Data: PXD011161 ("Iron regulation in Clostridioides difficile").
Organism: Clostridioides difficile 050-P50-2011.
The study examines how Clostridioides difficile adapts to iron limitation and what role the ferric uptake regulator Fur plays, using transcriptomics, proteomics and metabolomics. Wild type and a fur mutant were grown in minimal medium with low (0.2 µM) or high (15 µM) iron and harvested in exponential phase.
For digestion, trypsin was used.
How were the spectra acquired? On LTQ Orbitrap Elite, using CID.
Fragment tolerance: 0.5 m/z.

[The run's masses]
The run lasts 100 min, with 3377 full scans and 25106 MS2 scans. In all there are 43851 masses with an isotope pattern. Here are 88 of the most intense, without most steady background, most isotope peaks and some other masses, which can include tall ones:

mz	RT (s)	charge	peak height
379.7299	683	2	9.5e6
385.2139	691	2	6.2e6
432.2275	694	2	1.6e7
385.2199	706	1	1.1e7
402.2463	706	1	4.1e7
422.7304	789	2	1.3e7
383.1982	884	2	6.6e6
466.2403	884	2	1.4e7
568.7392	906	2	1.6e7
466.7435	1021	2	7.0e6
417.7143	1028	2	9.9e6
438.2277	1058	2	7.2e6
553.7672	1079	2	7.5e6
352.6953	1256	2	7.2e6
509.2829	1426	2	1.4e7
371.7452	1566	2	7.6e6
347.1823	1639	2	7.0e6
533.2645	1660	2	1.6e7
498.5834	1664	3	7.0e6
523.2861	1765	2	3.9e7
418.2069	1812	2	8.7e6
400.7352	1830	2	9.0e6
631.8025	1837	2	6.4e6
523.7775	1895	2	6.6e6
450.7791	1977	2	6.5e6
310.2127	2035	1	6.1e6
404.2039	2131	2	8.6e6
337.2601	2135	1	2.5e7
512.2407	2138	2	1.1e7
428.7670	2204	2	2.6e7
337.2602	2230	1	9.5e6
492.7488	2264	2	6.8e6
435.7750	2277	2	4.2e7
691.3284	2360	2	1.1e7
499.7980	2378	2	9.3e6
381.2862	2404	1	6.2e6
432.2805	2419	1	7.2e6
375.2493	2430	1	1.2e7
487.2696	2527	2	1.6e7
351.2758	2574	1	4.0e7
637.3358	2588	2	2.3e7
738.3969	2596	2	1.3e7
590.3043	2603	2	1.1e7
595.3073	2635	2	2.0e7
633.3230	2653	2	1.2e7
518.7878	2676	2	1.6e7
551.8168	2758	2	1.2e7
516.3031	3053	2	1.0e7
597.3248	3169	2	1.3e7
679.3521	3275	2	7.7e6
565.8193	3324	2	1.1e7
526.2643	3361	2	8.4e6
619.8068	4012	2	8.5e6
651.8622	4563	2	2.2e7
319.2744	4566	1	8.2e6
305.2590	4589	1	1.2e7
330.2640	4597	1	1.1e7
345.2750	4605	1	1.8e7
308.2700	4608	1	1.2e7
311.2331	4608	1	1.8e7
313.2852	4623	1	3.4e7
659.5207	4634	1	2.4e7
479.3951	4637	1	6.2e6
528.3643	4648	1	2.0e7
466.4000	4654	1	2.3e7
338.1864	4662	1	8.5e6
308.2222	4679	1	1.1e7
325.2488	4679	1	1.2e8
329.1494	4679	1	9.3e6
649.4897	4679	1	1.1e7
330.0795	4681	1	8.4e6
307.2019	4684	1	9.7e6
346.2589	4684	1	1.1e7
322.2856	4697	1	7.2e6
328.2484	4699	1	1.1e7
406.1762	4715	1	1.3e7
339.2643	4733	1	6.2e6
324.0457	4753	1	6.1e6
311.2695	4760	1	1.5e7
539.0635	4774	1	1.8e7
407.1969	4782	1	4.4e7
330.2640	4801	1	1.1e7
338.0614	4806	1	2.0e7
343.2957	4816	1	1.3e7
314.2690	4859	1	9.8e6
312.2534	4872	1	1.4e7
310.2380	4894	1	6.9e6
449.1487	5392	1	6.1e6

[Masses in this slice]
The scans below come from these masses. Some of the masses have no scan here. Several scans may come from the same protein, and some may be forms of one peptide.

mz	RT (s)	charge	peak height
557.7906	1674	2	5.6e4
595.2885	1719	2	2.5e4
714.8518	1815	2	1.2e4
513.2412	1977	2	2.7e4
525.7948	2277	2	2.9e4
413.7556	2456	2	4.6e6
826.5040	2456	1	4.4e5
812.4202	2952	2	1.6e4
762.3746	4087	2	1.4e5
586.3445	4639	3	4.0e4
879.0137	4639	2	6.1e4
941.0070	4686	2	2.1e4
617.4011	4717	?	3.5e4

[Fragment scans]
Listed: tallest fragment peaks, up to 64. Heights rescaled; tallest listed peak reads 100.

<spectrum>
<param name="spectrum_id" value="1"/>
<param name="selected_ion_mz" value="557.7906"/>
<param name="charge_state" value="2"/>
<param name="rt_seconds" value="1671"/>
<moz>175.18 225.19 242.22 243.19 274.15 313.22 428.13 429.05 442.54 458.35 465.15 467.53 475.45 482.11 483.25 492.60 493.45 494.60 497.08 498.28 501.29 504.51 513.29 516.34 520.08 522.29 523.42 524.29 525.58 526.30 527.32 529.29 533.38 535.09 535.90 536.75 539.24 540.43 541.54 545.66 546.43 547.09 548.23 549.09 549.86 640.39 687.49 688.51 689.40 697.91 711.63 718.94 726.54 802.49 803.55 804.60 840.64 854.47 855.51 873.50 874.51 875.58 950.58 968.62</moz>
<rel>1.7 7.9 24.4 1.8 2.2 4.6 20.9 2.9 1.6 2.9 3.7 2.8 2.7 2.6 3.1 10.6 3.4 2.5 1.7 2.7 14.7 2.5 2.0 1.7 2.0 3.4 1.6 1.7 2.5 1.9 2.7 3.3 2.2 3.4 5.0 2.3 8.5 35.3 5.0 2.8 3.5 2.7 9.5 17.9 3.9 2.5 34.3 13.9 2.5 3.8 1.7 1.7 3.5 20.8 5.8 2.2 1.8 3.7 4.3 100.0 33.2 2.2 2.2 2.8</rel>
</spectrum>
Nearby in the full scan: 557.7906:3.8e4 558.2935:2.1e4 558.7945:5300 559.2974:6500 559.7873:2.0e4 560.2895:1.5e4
ID: IQADPDSIQK, 99%
Source protein: PTS system, fructose/mannitol family IIC component (CD630_23250, Q185J8)
Interpreted peaks: y4 at 475.45, y6 at 687.49, y7 at 802.49, y8 at 873.50, y9++ at 501.29, b2 at 242.22, b3 at 313.22, b4 at 428.13, b6 at 640.39, b9 at 968.62, y4-NH3 at 458.35, y8-H2O at 855.51, y9-H2O++ at 492.60, b2-NH3 at 225.19, b9-H2O at 950.58, parent-H2O++ at 549.09, b4 iso1 at 429.05, y6 iso1 at 688.51, y7 iso1 at 803.55, y8 iso1 at 874.51

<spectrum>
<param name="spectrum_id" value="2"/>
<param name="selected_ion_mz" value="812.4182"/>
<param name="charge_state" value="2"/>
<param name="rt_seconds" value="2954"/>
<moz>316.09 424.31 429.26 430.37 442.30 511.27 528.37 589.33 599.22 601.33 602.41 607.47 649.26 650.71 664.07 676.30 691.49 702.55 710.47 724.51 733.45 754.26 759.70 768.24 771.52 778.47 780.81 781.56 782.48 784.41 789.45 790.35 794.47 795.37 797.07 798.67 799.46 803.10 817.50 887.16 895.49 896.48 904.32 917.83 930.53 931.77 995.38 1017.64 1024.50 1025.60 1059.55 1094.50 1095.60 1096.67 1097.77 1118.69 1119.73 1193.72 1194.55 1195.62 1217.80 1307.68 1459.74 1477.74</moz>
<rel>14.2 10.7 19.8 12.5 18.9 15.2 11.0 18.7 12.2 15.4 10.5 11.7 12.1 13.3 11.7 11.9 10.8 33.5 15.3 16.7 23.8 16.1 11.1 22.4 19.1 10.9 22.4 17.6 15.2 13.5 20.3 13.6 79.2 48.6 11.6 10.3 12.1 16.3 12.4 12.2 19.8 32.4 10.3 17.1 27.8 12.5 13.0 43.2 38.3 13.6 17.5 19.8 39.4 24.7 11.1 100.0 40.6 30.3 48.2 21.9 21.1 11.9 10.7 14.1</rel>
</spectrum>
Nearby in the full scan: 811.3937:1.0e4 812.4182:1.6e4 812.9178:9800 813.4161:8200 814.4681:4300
ID: GTTM[Oxidation]VTSIDTGGNLLK, 99%
Source protein: PTS system, fructose/mannitol family IIC component (CD630_23250, Q185J8)
Interpreted peaks: y6 at 601.33, y7 at 702.55, y8 at 817.50, y9 at 930.53, y10 at 1017.64, y11 at 1118.69, y12 at 1217.80, y14++ at 733.45, b6 at 607.47, b15 at 1477.74, y8-H2O at 799.46, b6-H2O at 589.33, b7-H2O at 676.30, b8-H2O at 789.45, b15-H2O at 1459.74, y11 iso1 at 1119.73

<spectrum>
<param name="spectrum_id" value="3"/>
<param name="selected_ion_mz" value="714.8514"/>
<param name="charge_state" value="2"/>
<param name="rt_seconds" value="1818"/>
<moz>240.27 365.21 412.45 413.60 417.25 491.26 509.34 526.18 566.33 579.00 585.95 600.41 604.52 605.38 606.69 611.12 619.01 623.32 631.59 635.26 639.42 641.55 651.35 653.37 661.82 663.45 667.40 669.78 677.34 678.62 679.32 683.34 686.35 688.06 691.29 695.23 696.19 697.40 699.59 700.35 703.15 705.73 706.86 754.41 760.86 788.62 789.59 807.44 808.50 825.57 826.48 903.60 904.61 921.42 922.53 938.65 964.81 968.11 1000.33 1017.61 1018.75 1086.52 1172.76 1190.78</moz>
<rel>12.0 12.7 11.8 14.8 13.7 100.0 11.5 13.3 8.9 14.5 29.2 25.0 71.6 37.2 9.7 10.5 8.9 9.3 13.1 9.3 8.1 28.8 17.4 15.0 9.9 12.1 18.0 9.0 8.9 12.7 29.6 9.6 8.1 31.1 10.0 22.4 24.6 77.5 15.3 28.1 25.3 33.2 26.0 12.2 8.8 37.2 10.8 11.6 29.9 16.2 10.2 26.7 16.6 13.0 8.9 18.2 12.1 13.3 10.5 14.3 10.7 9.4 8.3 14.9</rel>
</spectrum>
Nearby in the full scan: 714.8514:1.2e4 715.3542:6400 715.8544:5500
ID: [Gln->pyro-Glu]-QKGDNDAIISQEK, 99%
Source protein: Lysophospholipase (SAMEA1710456_02649, A0AAX3H6U2)
Interpreted peaks: y4 at 491.26, y5 at 604.52, y7 at 788.62, y8 at 903.60, y9 at 1017.61, b2 at 240.27, b4 at 412.45, b6 at 641.55, b8 at 825.57, b9 at 938.65, y6-H2O at 699.59, b5-NH3 at 509.34, b6-H2O at 623.32, b8-H2O at 807.44, b8-NH3 at 808.50, parent-H2O++ at 705.73, y5 iso1 at 605.38, y7 iso1 at 789.59, b8 iso1 at 826.48, y8 iso1 at 904.61, y9 iso1 at 1018.75

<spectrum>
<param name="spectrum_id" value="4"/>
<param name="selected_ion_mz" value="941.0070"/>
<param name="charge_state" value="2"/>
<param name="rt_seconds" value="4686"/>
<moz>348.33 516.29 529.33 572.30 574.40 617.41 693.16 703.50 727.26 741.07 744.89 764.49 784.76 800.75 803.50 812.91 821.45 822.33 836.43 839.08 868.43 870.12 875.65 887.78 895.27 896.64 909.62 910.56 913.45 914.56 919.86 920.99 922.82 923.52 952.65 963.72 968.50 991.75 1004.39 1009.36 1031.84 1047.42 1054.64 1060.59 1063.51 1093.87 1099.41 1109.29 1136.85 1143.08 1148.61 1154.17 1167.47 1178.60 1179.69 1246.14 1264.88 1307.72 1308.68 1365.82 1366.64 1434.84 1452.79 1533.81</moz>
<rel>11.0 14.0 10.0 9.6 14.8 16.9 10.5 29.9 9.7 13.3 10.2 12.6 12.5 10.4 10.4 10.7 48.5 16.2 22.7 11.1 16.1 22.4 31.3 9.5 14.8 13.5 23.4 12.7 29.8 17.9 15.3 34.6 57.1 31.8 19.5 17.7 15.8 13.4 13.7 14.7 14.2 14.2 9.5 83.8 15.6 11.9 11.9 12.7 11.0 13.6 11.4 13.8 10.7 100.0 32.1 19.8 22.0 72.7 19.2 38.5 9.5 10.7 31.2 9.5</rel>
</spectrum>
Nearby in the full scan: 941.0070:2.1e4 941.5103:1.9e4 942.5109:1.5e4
ID: ISFIIEPLFGFTSPEAI, 99%
Source protein: Membrane protein (KRM00_003069, A0A2S1QI08)
Interpreted peaks: y5 at 516.29, y6 at 617.41, y7 at 764.49, y8 at 821.45, y9 at 968.50, y11 at 1178.60, y12 at 1307.72, y14 at 1533.81, b3 at 348.33, b5 at 574.40, b6 at 703.50, b8 at 913.45, b9 at 1060.59, b11 at 1264.88, b12 at 1365.82, b13 at 1452.79, b13-H2O at 1434.84, y8 iso1 at 822.33, b8 iso1 at 914.56, y11 iso1 at 1179.69, y12 iso1 at 1308.68, b12 iso1 at 1366.64

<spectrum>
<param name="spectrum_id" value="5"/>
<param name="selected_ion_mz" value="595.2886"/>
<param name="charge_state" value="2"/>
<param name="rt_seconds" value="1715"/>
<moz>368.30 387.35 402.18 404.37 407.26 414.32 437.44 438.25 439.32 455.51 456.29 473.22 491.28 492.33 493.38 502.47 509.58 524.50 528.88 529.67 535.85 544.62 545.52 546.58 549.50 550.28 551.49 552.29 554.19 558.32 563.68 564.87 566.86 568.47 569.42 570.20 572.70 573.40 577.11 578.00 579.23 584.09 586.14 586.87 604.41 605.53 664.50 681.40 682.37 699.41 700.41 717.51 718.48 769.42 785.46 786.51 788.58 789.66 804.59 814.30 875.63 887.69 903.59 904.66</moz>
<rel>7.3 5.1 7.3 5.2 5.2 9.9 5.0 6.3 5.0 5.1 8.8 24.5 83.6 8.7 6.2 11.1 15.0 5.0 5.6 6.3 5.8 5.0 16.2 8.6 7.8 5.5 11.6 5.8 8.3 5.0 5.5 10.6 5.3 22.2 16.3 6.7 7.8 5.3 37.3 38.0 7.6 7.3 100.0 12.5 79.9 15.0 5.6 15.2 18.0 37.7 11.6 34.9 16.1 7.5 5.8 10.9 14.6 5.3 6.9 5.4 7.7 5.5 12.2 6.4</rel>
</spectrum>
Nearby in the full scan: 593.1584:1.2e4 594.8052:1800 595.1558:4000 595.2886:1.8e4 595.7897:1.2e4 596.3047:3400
Against scan 3, this peptide measures about 239.13 Da lighter. Shared peaks include scan 3's y4, y5, y7 and y8. Moved by the same mass: scan 3's b6 to 402.18 (b4 here), b9 to 699.41 (b7 here).
ID: GDNDAIISQEK, 99%
Source protein: Lysophospholipase (SAMEA1710456_02649, A0AAX3H6U2)
Interpreted peaks: y3 at 404.37, y4 at 491.28, y5 at 604.41, y6 at 717.51, y7 at 788.58, y8 at 903.59, y9++ at 509.58, y10++ at 566.86, b4 at 402.18, b5 at 473.22, b7 at 699.41, b8 at 786.51, y3-NH3 at 387.35, b5-NH3 at 456.29, b7-H2O at 681.40, b7-NH3 at 682.37, b8-NH3 at 769.42, parent-H2O++ at 586.14, y4 iso1 at 492.33, y5 iso1 at 605.53, b7 iso1 at 700.41, y6 iso1 at 718.48, y7 iso1 at 789.66, y8 iso1 at 904.66

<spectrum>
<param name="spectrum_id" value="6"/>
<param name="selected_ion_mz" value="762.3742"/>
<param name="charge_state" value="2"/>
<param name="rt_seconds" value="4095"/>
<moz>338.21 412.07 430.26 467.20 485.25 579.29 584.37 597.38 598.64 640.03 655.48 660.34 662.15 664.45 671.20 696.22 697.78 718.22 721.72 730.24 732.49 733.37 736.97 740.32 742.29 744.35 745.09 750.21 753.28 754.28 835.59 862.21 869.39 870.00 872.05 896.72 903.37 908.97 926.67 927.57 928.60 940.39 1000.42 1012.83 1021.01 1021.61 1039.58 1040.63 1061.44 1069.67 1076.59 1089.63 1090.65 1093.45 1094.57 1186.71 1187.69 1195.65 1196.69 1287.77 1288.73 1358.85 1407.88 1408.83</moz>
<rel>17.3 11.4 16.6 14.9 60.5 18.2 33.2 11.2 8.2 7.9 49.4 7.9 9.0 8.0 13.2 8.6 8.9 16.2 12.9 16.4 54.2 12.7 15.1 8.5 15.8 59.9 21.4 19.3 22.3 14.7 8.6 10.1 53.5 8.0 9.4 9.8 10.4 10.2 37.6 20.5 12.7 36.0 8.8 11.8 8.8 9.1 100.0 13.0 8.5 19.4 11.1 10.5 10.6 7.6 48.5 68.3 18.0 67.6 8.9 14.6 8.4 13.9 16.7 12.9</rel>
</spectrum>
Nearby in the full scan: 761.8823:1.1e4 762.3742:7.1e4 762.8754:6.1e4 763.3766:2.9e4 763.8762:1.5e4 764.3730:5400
ID: SGAITPNDIAVFTAM[Oxidation], 99%
Source protein: Membrane protein (KRM00_003069, A0A2S1QI08)
Interpreted peaks: y3 at 338.21, y4 at 485.25, y5 at 584.37, y6 at 655.48, y10 at 1094.57, y11 at 1195.65, b5 at 430.26, b9 at 869.39, b10 at 940.39, b11 at 1039.58, b12 at 1186.71, b13 at 1287.77, b14 at 1358.85, y4-H2O at 467.20, y10-H2O at 1076.59, b11-H2O at 1021.61, parent-H2O++ at 753.28, b11 iso1 at 1040.63, b12 iso1 at 1187.69, y11 iso1 at 1196.69, b13 iso1 at 1288.73

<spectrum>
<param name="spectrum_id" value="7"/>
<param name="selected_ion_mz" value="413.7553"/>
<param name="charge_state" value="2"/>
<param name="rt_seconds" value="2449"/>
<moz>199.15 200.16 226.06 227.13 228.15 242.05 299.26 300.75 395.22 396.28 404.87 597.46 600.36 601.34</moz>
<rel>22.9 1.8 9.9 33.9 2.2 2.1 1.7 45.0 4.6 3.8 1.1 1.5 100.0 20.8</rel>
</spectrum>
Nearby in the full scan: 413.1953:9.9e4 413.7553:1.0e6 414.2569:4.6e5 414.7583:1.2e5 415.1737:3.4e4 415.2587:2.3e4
ID: LLPAIGDK, 90%
Source protein: Membrane protein (KRM00_003069, A0A2S1QI08)
Interpreted peaks: y6 at 600.36, y6++ at 300.75, b2 at 227.13, b4 at 395.22, a2 at 199.15, y6 iso1 at 601.34

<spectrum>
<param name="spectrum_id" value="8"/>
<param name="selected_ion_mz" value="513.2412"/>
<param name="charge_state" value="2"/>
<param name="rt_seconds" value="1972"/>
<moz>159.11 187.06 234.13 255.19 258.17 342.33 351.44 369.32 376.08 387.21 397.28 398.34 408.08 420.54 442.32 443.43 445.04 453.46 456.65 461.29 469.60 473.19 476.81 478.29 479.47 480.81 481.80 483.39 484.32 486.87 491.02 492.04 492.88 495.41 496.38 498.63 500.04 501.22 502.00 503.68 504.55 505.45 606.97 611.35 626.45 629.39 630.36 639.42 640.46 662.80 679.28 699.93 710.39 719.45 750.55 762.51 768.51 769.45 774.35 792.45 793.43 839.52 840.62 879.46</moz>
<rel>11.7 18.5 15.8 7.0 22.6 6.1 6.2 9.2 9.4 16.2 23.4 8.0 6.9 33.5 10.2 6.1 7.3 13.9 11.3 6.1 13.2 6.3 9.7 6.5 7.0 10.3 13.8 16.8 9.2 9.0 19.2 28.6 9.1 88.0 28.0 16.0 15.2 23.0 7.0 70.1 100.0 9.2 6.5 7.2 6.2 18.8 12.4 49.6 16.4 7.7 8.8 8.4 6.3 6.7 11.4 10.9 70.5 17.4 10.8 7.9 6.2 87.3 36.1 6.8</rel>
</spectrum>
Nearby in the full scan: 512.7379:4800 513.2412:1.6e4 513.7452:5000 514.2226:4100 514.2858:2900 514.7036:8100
ID: DAAEEIYSK, 99%
Source protein: D-alanyl-D-alanine carboxypeptidase (BN1095_1300056, A0A031WG96)
Interpreted peaks: y2 at 234.13, y3 at 397.28, y5 at 639.42, y6 at 768.51, y7 at 839.52, y7++ at 420.54, b2 at 187.06, b3 at 258.17, b4 at 387.21, b6 at 629.39, b7 at 792.45, b8 at 879.46, b6-H2O at 611.35, b7-H2O at 774.35, a2 at 159.11, parent-H2O++ at 504.55, y3 iso1 at 398.34, y5 iso1 at 640.46, y6 iso1 at 769.45, y7 iso1 at 840.62

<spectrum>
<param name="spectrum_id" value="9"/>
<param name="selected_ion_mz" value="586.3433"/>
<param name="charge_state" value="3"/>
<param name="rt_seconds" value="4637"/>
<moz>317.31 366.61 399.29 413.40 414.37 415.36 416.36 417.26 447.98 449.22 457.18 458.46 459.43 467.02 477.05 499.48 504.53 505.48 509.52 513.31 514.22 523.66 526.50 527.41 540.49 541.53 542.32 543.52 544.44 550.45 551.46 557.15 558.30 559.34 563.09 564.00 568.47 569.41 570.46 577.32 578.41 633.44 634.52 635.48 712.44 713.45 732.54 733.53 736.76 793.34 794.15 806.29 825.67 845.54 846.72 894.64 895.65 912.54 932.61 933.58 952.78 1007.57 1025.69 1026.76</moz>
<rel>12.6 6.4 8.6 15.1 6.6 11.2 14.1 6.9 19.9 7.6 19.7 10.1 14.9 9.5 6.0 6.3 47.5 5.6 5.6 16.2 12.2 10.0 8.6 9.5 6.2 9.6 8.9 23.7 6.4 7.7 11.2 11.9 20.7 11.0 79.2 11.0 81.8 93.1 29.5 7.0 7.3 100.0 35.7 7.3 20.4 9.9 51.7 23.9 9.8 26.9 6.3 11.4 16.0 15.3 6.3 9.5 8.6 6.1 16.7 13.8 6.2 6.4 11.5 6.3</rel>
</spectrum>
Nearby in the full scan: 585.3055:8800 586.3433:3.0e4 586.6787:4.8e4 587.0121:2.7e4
ID: TALGAVGAAISLVPEFIK, 99%
Source protein: Membrane protein (KRM00_003069, A0A2S1QI08)
Interpreted peaks: y5 at 633.44, y5++ at 317.31, y6 at 732.54, y7 at 845.54, y8 at 932.61, y8++ at 467.02, y9++ at 523.66, y15++ at 736.76, y16++ at 793.34, b9 at 712.44, b10 at 825.67, b10++ at 413.40, b11 at 912.54, b12 at 1025.69, b13++ at 563.09, b17++ at 806.29, b11-H2O++ at 447.98, b12-H2O at 1007.57, b12-H2O++ at 504.53, b6 or b12++ at 513.31, y5 iso1 at 634.52, b9 iso1 at 713.45, y6 iso1 at 733.53, y7 iso1 at 846.72, b12 iso1 at 1026.76

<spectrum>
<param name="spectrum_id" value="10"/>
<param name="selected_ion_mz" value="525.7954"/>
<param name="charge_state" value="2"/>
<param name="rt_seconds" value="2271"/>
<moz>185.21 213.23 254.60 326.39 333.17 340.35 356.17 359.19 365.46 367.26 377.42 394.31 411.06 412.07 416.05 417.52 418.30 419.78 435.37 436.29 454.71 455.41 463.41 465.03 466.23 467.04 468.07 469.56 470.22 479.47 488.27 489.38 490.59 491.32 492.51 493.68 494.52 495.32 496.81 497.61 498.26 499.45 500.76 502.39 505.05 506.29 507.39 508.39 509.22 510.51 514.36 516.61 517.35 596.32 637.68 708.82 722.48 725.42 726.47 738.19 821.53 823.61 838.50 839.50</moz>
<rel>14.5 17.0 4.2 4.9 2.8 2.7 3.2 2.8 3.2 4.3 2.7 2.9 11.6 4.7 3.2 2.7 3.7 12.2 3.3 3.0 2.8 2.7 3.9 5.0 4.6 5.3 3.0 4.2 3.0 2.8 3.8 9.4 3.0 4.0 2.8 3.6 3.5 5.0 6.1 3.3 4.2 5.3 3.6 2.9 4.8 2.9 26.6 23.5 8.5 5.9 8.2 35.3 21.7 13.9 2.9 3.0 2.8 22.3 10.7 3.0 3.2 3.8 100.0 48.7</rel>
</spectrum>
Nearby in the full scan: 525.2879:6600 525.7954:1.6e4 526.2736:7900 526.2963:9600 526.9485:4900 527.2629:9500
ID: IVIETQYGK, 99%
Source protein: Trigger factor (tig, Q180E9)
Interpreted peaks: y3 at 367.26, y4 at 495.32, y5 at 596.32, y6 at 725.42, y7 at 838.50, y7++ at 419.78, b2 at 213.23, b3 at 326.39, b4 at 455.41, a2 at 185.21, parent-H2O++ at 516.61, y6 iso1 at 726.47, y7 iso1 at 839.50

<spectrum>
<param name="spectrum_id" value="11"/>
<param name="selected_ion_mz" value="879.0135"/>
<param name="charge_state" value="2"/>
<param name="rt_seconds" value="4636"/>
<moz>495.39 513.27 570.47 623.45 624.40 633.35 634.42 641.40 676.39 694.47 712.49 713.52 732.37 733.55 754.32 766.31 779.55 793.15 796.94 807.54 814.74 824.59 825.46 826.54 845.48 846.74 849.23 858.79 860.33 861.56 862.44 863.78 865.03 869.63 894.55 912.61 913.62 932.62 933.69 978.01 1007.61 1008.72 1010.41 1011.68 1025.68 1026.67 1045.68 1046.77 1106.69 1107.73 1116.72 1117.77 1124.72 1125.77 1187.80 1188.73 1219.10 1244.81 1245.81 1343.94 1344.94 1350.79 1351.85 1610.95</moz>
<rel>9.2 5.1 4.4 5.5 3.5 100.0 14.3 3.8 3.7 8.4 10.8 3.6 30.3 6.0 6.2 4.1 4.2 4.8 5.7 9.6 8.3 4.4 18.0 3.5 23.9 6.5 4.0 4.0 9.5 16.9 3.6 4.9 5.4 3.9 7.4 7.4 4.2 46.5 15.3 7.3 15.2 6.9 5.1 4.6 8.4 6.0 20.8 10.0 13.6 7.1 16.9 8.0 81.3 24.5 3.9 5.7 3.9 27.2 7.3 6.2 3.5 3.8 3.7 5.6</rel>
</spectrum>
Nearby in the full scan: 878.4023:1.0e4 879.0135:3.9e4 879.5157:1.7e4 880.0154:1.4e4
Same neutral mass as scan 9, at another charge and at about the same time. The peaks in common include that scan's b10, b11, b12, y5, y6, y7, y8 and y16++.
ID: TALGAVGAAISLVPEFIK, 99%
Source protein: Membrane protein (KRM00_003069, A0A2S1QI08)
Interpreted peaks: y5 at 633.35, y6 at 732.37, y7 at 845.48, y8 at 932.62, y9 at 1045.68, y10 at 1116.72, y11 at 1187.80, y12 at 1244.81, y13 at 1343.94, y16++ at 793.15, b6 at 513.27, b7 at 570.47, b8 at 641.40, b9 at 712.49, b10 at 825.46, b11 at 912.61, b12 at 1025.68, b13 at 1124.72, b15 at 1350.79, b17 at 1610.95, b6-H2O at 495.39, b8-H2O at 623.45, b9-H2O at 694.47, b10-H2O at 807.54, b11-H2O at 894.55, b12-H2O at 1007.61, b13-H2O at 1106.69, y5 iso1 at 634.42, b9 iso1 at 713.52, y6 iso1 at 733.55, b10 iso1 at 826.54, b11 iso1 at 913.62, y8 iso1 at 933.69, b12-H2O iso1 at 1008.72, b12 iso1 at 1026.67, y9 iso1 at 1046.77, y10 iso1 at 1117.77, b13 iso1 at 1125.77, y12 iso1 at 1245.81, y13 iso1 at 1344.94, b15 iso1 at 1351.85

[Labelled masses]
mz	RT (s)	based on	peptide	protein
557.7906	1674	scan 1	IQADPDSIQK	PTS system, fructose/mannitol family IIC component (Q185J8)
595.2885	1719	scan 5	GDNDAIISQEK	Lysophospholipase (A0AAX3H6U2)
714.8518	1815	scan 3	[Gln->pyro-Glu]-QKGDNDAIISQEK	Lysophospholipase (A0AAX3H6U2)
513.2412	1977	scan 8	DAAEEIYSK	D-alanyl-D-alanine carboxypeptidase (A0A031WG96)
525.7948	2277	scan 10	IVIETQYGK	tig
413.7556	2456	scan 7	LLPAIGDK	Membrane protein (A0A2S1QI08)
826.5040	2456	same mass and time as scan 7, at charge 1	LLPAIGDK	Membrane protein (A0A2S1QI08)
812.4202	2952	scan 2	GTTM[Oxidation]VTSIDTGGNLLK	PTS system, fructose/mannitol family IIC component (Q185J8)
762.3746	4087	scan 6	SGAITPNDIAVFTAM[Oxidation]	Membrane protein (A0A2S1QI08)
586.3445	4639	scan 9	TALGAVGAAISLVPEFIK	Membrane protein (A0A2S1QI08)
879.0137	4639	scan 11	TALGAVGAAISLVPEFIK	Membrane protein (A0A2S1QI08)
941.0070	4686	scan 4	ISFIIEPLFGFTSPEAI	Membrane protein (A0A2S1QI08)
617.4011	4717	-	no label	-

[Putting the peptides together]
- Scans 1 and 2: 2 peptides of PTS system, fructose/mannitol family IIC component (CD630_23250, Q185J8). These scans cover residues 209-218 and 393-408 of its 424 residues.
- Scans 3 and 5: 2 peptides of Lysophospholipase (SAMEA1710456_02649, A0AAX3H6U2). These scans cover residues 256-268 of its 285 residues.
- Scans 4, 6, 7, 9 and 11: 4 peptides of Membrane protein (KRM00_003069, A0A2S1QI08). These scans cover residues 281-305 and 310-342 of its 392 residues.